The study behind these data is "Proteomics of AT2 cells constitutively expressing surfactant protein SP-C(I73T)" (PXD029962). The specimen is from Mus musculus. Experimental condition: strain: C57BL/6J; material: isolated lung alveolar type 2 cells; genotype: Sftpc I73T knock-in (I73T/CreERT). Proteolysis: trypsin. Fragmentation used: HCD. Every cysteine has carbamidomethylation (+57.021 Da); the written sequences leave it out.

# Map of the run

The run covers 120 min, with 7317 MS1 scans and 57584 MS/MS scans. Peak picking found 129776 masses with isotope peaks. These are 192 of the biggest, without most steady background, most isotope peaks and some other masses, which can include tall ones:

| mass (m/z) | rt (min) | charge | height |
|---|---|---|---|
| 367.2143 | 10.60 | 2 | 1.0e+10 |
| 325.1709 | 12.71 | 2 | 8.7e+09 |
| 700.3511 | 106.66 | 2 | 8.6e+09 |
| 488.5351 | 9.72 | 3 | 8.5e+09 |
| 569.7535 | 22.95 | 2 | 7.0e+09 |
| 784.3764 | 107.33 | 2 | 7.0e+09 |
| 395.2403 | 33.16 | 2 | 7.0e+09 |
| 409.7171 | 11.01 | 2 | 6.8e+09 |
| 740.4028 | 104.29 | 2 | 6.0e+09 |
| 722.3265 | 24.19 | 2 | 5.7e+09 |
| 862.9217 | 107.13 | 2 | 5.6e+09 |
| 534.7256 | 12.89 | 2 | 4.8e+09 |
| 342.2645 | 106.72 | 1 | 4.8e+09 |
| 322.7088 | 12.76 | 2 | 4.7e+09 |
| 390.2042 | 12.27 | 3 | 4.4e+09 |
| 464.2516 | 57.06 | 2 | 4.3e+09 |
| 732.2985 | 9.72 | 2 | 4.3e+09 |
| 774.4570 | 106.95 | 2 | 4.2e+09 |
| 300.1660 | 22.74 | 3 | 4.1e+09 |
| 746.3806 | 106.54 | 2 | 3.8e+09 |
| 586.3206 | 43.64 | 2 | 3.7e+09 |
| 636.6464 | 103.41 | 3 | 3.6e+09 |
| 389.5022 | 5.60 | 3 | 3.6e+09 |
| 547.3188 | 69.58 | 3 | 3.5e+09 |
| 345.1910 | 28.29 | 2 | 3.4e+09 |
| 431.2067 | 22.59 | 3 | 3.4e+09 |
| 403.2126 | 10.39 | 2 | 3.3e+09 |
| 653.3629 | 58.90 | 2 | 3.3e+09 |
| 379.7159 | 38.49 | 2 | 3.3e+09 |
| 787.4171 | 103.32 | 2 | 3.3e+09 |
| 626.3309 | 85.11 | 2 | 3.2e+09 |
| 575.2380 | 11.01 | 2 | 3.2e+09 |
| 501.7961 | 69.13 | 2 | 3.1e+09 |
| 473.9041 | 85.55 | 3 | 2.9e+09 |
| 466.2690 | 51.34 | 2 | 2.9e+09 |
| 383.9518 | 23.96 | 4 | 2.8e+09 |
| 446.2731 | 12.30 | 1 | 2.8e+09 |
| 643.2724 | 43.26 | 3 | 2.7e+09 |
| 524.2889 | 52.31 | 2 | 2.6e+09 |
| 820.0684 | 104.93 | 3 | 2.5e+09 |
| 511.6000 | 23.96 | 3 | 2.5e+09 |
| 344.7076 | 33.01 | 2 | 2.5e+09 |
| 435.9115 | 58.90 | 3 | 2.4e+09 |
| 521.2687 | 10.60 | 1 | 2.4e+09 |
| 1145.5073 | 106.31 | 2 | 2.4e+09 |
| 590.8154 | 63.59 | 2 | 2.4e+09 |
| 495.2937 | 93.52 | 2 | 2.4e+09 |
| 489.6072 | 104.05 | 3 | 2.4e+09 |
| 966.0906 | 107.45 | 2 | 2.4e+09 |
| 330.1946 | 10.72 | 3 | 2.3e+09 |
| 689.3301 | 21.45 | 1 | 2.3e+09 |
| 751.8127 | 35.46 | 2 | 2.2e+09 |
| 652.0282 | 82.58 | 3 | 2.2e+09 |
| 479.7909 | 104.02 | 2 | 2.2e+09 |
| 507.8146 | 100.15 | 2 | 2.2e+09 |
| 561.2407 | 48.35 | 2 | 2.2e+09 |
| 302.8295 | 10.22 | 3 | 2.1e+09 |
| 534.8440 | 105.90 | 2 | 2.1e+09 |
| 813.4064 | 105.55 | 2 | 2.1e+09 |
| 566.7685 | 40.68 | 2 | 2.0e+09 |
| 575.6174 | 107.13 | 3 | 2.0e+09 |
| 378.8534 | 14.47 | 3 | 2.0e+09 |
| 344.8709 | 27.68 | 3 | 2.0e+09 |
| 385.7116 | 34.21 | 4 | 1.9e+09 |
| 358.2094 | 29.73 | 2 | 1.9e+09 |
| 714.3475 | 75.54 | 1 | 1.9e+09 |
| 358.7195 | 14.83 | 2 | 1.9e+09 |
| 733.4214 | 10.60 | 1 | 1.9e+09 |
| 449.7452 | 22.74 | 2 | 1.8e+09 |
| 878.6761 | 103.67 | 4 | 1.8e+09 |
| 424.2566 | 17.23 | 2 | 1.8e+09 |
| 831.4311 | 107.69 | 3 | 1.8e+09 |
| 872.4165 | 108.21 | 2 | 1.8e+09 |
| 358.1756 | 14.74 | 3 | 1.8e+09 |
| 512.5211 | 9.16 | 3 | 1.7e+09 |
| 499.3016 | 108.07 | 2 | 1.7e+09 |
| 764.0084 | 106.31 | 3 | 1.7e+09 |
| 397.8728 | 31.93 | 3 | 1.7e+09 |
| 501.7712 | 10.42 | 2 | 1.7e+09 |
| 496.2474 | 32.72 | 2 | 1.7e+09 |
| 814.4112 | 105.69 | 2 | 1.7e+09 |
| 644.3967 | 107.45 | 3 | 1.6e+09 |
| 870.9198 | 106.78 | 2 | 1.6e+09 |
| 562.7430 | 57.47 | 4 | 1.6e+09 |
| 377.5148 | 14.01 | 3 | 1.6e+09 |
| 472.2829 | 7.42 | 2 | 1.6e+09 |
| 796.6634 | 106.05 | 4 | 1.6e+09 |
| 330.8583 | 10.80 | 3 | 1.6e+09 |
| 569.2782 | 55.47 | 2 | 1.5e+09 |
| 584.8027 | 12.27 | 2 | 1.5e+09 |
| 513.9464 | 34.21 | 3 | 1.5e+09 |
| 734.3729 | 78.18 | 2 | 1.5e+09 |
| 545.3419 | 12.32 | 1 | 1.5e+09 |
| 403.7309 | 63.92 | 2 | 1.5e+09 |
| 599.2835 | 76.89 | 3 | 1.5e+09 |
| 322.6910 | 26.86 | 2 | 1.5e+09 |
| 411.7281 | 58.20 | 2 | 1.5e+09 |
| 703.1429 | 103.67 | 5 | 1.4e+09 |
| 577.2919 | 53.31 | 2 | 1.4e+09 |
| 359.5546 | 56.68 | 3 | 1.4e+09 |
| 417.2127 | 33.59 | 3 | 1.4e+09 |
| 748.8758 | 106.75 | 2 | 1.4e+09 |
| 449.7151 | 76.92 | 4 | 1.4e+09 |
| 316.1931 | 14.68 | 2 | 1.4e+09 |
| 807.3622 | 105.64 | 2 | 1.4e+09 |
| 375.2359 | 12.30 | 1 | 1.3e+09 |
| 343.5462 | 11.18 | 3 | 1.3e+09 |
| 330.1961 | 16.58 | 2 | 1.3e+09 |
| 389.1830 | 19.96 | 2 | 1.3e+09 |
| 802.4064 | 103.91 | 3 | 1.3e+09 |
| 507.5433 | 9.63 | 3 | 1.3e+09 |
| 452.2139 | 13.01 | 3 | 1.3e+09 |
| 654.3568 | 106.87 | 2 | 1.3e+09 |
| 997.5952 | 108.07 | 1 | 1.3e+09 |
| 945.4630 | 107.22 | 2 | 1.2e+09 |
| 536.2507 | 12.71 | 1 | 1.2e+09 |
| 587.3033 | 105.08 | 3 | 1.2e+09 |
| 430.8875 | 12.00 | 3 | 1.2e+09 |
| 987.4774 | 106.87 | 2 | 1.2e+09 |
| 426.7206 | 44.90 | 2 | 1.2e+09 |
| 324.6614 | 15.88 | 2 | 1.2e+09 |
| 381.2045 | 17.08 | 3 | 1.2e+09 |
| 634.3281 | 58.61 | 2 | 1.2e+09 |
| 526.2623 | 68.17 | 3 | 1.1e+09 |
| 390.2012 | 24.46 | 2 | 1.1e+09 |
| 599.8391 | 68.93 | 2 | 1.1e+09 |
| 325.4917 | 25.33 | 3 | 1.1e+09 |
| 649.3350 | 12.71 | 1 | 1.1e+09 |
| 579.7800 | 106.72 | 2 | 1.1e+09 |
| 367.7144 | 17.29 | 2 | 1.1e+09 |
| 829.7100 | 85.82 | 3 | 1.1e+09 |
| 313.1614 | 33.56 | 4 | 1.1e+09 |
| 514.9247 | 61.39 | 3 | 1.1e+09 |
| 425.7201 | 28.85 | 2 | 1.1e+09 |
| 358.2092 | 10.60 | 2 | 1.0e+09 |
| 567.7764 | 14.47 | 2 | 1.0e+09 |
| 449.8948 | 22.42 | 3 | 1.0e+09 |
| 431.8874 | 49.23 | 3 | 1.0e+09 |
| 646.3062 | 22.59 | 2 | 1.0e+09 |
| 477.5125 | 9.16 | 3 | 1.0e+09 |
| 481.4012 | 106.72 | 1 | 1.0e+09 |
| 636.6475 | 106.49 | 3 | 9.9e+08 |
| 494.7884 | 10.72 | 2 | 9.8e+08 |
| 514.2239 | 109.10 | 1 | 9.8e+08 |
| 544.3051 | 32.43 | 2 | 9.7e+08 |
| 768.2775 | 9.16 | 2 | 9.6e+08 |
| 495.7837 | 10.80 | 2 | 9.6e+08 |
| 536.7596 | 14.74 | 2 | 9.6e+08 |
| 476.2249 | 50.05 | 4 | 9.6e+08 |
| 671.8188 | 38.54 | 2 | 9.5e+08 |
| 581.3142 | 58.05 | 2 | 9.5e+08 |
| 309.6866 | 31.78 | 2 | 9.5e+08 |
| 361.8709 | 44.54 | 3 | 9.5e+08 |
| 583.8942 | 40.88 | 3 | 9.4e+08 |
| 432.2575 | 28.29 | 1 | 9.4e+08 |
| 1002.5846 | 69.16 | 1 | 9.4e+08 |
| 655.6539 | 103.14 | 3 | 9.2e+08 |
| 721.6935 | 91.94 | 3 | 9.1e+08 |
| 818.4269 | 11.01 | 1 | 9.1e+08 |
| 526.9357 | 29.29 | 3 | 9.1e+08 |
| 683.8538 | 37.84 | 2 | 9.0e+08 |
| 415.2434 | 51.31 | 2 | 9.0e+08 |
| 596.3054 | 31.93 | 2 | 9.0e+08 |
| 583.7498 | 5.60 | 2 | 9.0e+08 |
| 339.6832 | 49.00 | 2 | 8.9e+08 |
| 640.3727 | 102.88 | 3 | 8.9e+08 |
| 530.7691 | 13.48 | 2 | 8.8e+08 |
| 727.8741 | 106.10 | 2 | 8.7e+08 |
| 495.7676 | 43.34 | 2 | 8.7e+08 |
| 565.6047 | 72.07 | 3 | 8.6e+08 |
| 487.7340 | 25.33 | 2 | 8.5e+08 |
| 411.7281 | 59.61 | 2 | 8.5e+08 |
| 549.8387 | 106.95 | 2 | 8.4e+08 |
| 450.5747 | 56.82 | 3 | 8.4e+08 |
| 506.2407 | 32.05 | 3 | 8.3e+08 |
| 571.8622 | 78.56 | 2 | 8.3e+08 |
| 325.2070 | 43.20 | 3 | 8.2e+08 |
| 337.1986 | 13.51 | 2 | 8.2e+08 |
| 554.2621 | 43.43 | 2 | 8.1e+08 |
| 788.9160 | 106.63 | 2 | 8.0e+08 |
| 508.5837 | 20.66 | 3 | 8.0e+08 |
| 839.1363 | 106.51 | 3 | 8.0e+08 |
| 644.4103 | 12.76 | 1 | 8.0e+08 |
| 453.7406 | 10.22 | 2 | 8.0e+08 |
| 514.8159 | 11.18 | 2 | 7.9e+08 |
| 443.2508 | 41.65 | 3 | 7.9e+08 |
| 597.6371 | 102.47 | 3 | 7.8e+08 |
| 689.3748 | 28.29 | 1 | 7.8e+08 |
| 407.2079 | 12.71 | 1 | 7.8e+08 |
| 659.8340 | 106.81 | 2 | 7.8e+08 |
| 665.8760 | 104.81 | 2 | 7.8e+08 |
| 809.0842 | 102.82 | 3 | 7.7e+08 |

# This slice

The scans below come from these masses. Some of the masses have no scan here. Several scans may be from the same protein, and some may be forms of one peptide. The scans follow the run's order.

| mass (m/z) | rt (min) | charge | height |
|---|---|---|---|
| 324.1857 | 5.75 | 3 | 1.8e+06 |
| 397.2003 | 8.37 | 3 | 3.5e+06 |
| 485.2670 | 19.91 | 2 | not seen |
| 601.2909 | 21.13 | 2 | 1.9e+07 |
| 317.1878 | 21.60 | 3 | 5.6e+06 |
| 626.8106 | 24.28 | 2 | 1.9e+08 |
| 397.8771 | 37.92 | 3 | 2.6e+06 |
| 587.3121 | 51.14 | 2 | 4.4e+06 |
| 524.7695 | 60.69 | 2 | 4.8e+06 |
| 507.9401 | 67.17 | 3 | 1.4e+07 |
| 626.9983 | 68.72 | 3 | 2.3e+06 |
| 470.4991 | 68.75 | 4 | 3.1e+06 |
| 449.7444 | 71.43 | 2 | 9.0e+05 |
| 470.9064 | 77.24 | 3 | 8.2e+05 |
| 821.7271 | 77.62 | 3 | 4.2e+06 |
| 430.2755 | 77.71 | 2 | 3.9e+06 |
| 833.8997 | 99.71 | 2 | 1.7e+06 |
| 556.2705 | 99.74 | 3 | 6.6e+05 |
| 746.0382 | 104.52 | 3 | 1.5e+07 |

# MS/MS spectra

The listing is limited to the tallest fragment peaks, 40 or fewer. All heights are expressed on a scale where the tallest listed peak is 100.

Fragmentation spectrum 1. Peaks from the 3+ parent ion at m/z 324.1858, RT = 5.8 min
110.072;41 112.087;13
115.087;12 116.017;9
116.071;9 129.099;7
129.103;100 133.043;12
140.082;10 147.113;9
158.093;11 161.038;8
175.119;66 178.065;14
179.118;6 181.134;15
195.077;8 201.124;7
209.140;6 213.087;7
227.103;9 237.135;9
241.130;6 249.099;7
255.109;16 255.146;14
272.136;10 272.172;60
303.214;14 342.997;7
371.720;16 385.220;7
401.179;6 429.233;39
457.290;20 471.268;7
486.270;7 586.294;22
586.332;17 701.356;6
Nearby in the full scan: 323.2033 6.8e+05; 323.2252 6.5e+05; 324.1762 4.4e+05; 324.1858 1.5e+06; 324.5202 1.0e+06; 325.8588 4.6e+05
Identified fragments: 175.12 [y1+], 272.17 [y2+], 457.29 [y4+], 586.33 [y5+], 371.72 [y6++], 429.23 [y7++], 385.22 [b3+], 158.09 [y1-NH3+], 255.15 [y2-NH3+], 201.12 [a2+], 401.18 [int DRE], 471.27 [int REGK], 112.09 [Imm-R-NH3]
ID: IDREGKPR
Match probability: 99%
From: Small ribosomal subunit protein eS12 (Rps12, P63323)

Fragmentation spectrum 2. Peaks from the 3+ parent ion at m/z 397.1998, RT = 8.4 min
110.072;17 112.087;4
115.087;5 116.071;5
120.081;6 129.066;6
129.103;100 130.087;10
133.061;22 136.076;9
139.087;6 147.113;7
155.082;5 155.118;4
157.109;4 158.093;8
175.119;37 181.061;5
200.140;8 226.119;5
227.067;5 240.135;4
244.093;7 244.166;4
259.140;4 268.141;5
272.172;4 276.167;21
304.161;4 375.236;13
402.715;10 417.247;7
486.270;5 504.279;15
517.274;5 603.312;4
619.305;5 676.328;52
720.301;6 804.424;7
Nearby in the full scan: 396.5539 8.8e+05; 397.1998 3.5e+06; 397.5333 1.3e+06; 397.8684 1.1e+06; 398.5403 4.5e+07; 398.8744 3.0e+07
Identified fragments: 175.12 [y1+], 276.17 [y2+], 375.24 [y3+], 504.28 [y4+], 619.31 [y5+], 676.33 [y6+], 804.42 [y7+], 402.72 [y7++], 244.09 [b2+], 157.11 [y1-H2O+], 158.09 [y1-NH3+], 259.14 [y2-NH3+], 486.27 [y4-H2O+], 227.07 [b2-NH3+], 200.14 [int AK], 112.09 [Imm-R-NH3]
ID: DQAAKGDEVTR
Match probability: 99%
From: Polyadenylate-binding protein-interacting protein 1 (Paip1, Q8VE62)

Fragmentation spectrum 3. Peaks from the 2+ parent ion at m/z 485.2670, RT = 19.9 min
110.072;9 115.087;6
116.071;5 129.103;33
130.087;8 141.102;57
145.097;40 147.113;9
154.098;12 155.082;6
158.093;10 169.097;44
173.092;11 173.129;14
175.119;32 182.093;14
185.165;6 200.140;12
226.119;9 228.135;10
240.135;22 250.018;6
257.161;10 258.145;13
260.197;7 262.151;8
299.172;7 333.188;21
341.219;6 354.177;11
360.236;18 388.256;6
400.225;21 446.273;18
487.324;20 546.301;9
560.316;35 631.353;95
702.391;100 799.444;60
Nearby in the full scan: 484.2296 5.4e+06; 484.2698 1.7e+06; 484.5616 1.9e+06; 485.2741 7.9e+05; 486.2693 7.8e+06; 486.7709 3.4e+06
Identified fragments: nothing assigned
ID: not identified

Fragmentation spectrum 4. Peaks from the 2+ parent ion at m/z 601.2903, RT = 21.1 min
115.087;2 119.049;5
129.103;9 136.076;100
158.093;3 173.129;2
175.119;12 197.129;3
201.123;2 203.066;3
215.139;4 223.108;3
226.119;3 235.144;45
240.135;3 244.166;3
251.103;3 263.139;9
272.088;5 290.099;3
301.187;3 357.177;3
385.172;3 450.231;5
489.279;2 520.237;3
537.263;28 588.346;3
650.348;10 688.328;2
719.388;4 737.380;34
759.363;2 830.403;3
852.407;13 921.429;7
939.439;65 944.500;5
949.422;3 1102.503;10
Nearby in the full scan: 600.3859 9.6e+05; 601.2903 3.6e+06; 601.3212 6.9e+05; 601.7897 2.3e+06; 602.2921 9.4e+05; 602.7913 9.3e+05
Identified fragments: 175.12 [y1+], 450.23 [y4+], 537.26 [y5+], 650.35 [y6+], 737.38 [y7+], 852.41 [y8+], 939.44 [y9+], 1102.50 [y10+], 263.14 [b2+], 158.09 [y1-NH3+], 520.24 [y5-NH3+], 921.43 [y9-H2O+], 235.14 [a2+], 173.13 [int SI-CO], 201.12 [int SI], 203.07 [int SD], 223.11 [int YS-CO], 251.10 [int YS], 272.09 [int SDS-H2O], 290.10 [int SDS], 136.08 [Imm-Y]
ID: VYSDSISSSTR
Match probability: 99%
From: Mucin-2 (Muc5b, E9Q5I3)

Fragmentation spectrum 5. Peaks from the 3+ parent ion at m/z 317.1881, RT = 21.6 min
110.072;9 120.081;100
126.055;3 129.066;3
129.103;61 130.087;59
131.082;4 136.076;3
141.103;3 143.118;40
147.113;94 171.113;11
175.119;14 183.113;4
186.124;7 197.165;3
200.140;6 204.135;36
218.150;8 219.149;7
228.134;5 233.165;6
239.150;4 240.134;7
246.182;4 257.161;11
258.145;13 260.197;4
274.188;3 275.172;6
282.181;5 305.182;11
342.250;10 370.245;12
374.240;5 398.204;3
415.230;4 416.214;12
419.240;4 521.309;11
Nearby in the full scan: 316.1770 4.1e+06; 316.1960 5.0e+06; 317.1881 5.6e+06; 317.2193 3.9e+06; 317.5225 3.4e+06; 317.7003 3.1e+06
Identified fragments: 147.11 [y1+], 218.15 [y2+], 305.18 [y3+], 200.14 [b2+], 257.16 [b3+], 370.25 [b4+], 129.10 [y1-H2O+], 130.09 [y1-NH3+], 415.23 [y4-H2O+], 416.21 [y4-NH3+], 183.11 [b2-NH3+], 239.15 [b3-H2O+], 240.13 [b3-NH3+], 120.08 [b3-H2O++], 342.25 [a4+], 129.07 [int AG], 143.12 [int GI-CO], 171.11 [int GI]
ID: KAGIFQSAK
Match probability: 99%
From: Cytochrome c oxidase subunit 6C (Cox6c, Q9CPQ1)

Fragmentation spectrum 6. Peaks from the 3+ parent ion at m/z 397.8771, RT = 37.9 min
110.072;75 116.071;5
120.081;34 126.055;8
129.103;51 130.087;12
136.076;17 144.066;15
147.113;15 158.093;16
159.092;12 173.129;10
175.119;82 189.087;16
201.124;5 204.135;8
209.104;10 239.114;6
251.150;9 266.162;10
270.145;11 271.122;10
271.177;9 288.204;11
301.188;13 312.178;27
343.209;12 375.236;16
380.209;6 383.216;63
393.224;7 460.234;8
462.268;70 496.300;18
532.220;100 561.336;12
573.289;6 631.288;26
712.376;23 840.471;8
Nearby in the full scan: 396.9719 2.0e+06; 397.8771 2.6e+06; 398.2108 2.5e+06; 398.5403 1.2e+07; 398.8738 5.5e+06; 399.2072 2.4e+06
Identified fragments: 175.12 [y1+], 288.20 [y2+], 375.24 [y3+], 462.27 [y4+], 561.34 [y5+], 532.22 [b4+], 631.29 [b5+], 158.09 [y1-NH3+], 271.18 [y2-NH3+], 271.12 [b2-NH3+], 173.13 [int SI-CO], 201.12 [int SI]
ID: MREDVVSSIR
Match probability: 99%
From: Mitochondrial import receptor subunit TOM5 homolog (Tomm5, B1AXP6)
Likely interfering peptide: DTHKSEIAHR/3 at m/z 398.54, with 312.18 [y2+], 383.22 [y3+], 496.30 [y4+], 712.38 [y6+], 840.47 [y7+]

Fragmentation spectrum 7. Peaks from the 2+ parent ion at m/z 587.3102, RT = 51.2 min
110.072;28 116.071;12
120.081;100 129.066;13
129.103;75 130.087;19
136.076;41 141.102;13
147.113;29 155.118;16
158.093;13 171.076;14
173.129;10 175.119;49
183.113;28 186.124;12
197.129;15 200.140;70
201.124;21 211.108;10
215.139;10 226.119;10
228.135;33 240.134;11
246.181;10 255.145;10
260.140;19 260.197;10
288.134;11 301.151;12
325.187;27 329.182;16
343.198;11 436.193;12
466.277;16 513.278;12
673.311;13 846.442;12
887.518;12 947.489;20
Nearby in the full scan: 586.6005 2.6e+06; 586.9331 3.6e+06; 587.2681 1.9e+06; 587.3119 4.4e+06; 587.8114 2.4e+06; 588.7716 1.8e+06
Identified fragments: 147.11 [y1+], 228.14 [b2+], 329.18 [b3+], 129.10 [y1-H2O+], 130.09 [y1-NH3+], 201.12 [y2-NH3+], 211.11 [b2-NH3+], 200.14 [a2+]
ID: NLTEELQQAK
Match probability: 90%
From: Coiled-coil domain-containing protein 160 (Ccdc160, Q3UYG1)

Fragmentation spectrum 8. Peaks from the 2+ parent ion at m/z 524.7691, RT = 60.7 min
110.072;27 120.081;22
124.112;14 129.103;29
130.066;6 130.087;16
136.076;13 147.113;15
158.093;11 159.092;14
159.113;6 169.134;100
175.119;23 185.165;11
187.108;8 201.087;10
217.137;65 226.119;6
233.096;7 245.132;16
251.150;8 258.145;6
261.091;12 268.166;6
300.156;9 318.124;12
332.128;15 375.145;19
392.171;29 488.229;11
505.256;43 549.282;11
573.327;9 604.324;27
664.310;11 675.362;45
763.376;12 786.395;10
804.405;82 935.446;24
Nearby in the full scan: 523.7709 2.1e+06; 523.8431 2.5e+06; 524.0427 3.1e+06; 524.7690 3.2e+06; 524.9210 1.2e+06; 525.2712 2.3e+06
Identified fragments: 175.12 [y1+], 392.17 [y3+], 505.26 [y4+], 604.32 [y5+], 675.36 [y6+], 804.41 [y7+], 935.45 [y8+], 245.13 [b2+], 158.09 [y1-NH3+], 318.12 [y2-NH3+], 375.15 [y3-NH3+], 488.23 [y4-NH3+], 786.40 [y7-H2O+], 217.14 [a2+], 201.09 [int EA], 233.10 [int ME-CO], 261.09 [int ME], 300.16 [int EAV], 332.13 [int MEA]
ID: IMEAVLGCR
Match probability: 99%
From: Villin-like protein (Vill, Q91YD6)

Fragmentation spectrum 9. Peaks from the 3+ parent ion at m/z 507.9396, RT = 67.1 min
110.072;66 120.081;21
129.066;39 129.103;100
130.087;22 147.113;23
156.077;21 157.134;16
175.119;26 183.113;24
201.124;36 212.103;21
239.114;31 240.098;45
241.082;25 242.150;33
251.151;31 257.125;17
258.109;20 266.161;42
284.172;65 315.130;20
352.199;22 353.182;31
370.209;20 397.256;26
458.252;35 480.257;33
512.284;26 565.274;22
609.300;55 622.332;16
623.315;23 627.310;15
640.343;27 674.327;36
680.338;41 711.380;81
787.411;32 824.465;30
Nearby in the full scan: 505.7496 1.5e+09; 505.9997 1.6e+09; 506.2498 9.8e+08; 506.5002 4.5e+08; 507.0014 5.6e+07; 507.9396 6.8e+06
Identified fragments: 147.11 [y1+], 284.17 [y2+], 397.26 [y3+], 512.28 [y4+], 640.34 [y5+], 711.38 [y6+], 824.47 [y7+], 257.13 [b2+], 370.21 [b3+], 627.31 [b5+], 129.10 [y1-H2O+], 130.09 [y1-NH3+], 266.16 [y2-H2O+], 622.33 [y5-H2O+], 623.32 [y5-NH3+], 239.11 [b2-H2O+], 240.10 [b2-NH3+], 352.20 [b3-H2O+], 353.18 [b3-NH3+], 480.26 [b4-H2O+], 609.30 [b5-H2O+], 680.34 [b6-H2O+], 242.15 [int QL], 251.15 [int LH], 258.11 [int QE], 315.13 [int AQD], 110.07 [Imm-H]
ID: QQLQEALAQDLHK
Match probability: 99%
From: Aldehyde dehydrogenase family 3 member B1 (Aldh3b1, Q80VQ0)

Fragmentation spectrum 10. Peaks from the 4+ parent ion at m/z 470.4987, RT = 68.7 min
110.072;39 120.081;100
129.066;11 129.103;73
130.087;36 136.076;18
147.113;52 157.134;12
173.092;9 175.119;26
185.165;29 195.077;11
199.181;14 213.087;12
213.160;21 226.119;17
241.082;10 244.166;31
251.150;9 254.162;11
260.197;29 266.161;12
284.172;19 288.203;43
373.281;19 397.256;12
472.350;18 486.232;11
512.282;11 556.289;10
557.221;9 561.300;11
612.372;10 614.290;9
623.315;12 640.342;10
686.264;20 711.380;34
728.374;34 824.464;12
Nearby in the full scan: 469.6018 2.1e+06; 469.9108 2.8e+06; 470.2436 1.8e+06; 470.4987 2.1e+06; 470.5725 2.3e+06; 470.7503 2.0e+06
Compared with scan 9, the neutral mass is about 357.17 Da heavier. Shared peaks include scan 9's y1+, y2+, y3+, y4+, y5+, y6+ and y7+. Shifted by that mass: that scan's b2+ to 614.29 (b5+ here).
Identified fragments: 147.11 [y1+], 284.17 [y2+], 397.26 [y3+], 512.28 [y4+], 640.34 [y5+], 711.38 [y6+], 824.46 [y7+], 486.23 [b4+], 614.29 [b5+], 129.10 [y1-H2O+], 130.09 [y1-NH3+], 266.16 [y2-H2O+], 623.32 [y5-NH3+], 110.07 [Imm-H]
ID: DNKQQLQEALAQDLHK
Match probability: 99%
From: Aldehyde dehydrogenase family 3 member B1 (Aldh3b1, Q80VQ0)

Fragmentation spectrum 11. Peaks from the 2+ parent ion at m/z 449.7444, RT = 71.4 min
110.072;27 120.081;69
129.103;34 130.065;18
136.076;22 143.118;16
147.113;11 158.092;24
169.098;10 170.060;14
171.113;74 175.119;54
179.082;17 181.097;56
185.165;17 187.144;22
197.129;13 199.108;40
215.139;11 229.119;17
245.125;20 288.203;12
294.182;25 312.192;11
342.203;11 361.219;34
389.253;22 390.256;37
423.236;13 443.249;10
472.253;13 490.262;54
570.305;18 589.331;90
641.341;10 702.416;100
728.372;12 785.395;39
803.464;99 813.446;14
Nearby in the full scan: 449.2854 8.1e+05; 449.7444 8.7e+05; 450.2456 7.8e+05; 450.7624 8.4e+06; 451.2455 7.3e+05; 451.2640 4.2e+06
Identified fragments: 175.12 [y1+], 423.24 [y3+], 570.31 [y4+], 641.34 [y5+], 728.37 [y6+], 785.40 [y7+], 171.11 [b2+], 158.09 [y1-NH3+], 143.12 [a2+], 120.08 [Imm-F]
ID: LGSAFTFR
Match probability: 99%
From: Kinesin-like protein KIF1B (Kif1b, Q60575)

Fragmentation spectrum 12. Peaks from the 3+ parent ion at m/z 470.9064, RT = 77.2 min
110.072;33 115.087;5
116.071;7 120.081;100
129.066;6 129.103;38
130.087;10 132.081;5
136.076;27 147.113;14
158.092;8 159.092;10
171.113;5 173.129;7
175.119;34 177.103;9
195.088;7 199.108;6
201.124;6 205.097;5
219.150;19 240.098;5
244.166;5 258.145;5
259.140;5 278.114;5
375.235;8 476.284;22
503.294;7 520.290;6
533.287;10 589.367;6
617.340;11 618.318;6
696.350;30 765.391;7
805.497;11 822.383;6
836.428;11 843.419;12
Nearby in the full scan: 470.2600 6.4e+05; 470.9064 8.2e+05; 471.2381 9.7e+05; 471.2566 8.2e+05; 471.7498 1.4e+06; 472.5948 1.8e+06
Identified fragments: 175.12 [y1+], 503.29 [y4+], 618.32 [y5+], 765.39 [y6+], 836.43 [y7+], 171.11 [b2+], 158.09 [y1-NH3+], 120.08 [Imm-F]
ID: LGFEQAFDEAKR
Match probability: 99%
From: Rho guanine nucleotide exchange factor 17 (Arhgef17, Q80U35)
Likely interfering peptide: KMSFVNDLTVTR/3 at m/z 470.92, with 375.24 [y3+], 476.28 [y4+], 589.37 [y5+], 822.38 [b7+]

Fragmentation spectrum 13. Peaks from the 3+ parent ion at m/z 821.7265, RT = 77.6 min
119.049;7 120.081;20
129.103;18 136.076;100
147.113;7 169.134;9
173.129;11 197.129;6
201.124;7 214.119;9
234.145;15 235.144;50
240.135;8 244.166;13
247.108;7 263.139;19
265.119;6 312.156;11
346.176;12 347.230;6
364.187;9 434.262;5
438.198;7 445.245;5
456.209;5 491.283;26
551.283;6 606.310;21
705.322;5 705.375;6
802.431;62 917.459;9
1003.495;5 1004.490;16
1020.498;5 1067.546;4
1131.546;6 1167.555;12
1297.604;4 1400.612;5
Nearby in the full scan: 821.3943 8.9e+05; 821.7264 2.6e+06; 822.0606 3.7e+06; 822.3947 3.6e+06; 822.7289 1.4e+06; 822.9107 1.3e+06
Identified fragments: 147.11 [y1+], 234.15 [y2+], 347.23 [y3+], 434.26 [y4+], 491.28 [y5+], 606.31 [y6+], 705.38 [y7+], 802.43 [y8+], 917.46 [y9+], 1004.49 [y10+], 263.14 [b2+], 364.19 [b3+], 1020.50 [b9+], 129.10 [y1-H2O+], 346.18 [b3-H2O+], 445.25 [b4-H2O+], 235.14 [a2+], 169.13 [int PV-CO], 173.13 [int TV-CO], 197.13 [int PV], 201.12 [int TV], 247.11 [int YT-H2O], 265.12 [int YT], 312.16 [int DPV], 456.21 [int PVDGS], 120.08 [Imm-F], 136.08 [Imm-Y]
ID: VYTVEKADNFEYSDPVDGSISK
Match probability: 99%
From: Phosphoglucomutase-1 (Pgm1, Q9D0F9)

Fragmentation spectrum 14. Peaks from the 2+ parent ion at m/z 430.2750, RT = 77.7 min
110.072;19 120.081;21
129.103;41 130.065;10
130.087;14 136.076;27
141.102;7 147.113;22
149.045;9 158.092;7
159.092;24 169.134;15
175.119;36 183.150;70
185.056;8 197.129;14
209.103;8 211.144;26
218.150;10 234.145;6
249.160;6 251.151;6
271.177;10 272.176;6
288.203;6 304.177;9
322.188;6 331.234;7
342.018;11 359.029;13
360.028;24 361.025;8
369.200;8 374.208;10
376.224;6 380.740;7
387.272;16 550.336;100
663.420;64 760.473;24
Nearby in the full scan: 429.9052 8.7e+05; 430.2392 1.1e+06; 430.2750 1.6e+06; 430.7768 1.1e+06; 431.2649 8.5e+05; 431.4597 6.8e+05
Identified fragments: 175.12 [y1+], 288.20 [y2+], 387.27 [y3+], 550.34 [y4+], 663.42 [y5+], 760.47 [y6+], 380.74 [y6++], 197.13 [b2+], 158.09 [y1-NH3+], 271.18 [y2-NH3+], 169.13 [a2+], 183.15 [int PL-CO], 211.14 [int PL], 374.21 [int PLY], 376.22 [int LYV], 136.08 [Imm-Y]
ID: VPLYVLR
Match probability: 99%
From: U8 snoRNA-decapping enzyme (Nudt16, Q6P3D0)

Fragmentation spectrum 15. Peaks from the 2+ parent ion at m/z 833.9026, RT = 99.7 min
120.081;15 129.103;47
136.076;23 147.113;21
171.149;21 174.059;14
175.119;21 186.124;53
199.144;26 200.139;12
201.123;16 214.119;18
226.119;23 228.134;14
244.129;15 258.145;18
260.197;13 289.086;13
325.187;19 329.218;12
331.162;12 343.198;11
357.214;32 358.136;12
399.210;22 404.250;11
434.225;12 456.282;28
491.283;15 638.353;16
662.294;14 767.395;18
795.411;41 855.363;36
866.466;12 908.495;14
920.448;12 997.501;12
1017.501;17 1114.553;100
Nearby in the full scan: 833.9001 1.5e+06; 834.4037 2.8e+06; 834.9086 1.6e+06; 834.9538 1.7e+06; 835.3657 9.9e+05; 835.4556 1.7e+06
Identified fragments: 175.12 [y1+], 399.21 [y3+], 795.41 [y7+], 908.50 [y8+], 174.06 [b1+], 289.09 [b2+], 855.36 [b7-NH3+]
ID: (+42.01)-MDINQDLPAIDSHR
Match probability: 90%
From: Villin-like protein (Vill, Q91YD6)

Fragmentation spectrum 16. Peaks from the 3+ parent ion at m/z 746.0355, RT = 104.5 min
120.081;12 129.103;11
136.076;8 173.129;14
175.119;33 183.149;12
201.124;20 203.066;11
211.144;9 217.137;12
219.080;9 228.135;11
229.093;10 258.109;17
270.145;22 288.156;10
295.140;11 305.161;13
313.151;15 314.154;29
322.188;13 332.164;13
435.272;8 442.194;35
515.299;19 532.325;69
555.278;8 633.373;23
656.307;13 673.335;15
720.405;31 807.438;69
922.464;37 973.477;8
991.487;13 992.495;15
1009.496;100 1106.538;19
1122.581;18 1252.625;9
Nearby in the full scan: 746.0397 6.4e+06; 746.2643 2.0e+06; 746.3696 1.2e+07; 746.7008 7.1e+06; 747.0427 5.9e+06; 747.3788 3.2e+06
Identified fragments: 175.12 [y1+], 322.19 [y2+], 435.27 [y3+], 532.33 [y4+], 633.37 [y5+], 720.41 [y6+], 807.44 [y7+], 922.46 [y8+], 1009.50 [y9+], 1122.58 [y10+], 201.12 [b2+], 332.16 [b3+], 673.34 [b6+], 305.16 [y2-NH3+], 515.30 [y4-NH3+], 991.49 [y9-H2O+], 314.15 [b3-H2O+], 656.31 [b6-NH3+], 173.13 [a2+], 183.15 [int PI-CO], 203.07 [int SD], 211.14 [int PI], 219.08 [int SM], 228.14 [int IN], 229.09 [int NN], 258.11 [int QE], 295.14 [int PSQ-H2O], 313.15 [int PSQ], 442.19 [int PSQE], 555.28 [int PSQEI], 120.08 [Imm-F], 992.50 [y9-H2O+ M+1]
ID: ISMINNPSQEISDSSTPIFR
Match probability: 99%
From: UDP-glucose:glycoprotein glucosyltransferase 1 (Uggt1, Q6P5E4)

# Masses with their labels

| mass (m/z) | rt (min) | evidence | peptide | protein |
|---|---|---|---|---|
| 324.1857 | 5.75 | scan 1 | IDREGKPR | Rps12 |
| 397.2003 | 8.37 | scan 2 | DQAAKGDEVTR | Paip1 |
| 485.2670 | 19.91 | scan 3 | no label | - |
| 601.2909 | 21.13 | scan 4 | VYSDSISSSTR | Muc5b |
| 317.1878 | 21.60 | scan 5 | KAGIFQSAK | Cox6c |
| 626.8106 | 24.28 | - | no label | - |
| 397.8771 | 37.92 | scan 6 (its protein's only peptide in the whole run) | MREDVVSSIR | Tomm5 (rests on one peptide) |
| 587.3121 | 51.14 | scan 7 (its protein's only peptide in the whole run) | NLTEELQQAK | Ccdc160 (rests on one peptide) |
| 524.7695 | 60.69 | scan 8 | IMEAVLGCR | Vill |
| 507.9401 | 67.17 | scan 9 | QQLQEALAQDLHK | Aldh3b1 |
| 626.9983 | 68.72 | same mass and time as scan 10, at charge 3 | DNKQQLQEALAQDLHK | Aldh3b1 |
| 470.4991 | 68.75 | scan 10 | DNKQQLQEALAQDLHK | Aldh3b1 |
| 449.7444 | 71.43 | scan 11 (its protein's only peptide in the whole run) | LGSAFTFR | Kif1b (rests on one peptide) |
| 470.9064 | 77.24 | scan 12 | LGFEQAFDEAKR | Arhgef17 |
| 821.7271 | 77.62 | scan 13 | VYTVEKADNFEYSDPVDGSISK | Pgm1 |
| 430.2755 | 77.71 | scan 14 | VPLYVLR | Nudt16 |
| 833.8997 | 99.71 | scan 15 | (+42.01)-MDINQDLPAIDSHR | Vill |
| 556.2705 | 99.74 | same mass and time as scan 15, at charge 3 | (+42.01)-MDINQDLPAIDSHR | Vill |
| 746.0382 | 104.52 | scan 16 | ISMINNPSQEISDSSTPIFR | Uggt1 |

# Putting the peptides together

- Scans 8 and 15: 2 peptides of Villin-like protein (Vill, Q91YD6). These scans cover residues 1-14 and 223-231 of its 859 residues.
- Scans 9 and 10: 2 peptides of Aldehyde dehydrogenase family 3 member B1 (Aldh3b1, Q80VQ0). These scans cover residues 39-54 of its 468 residues.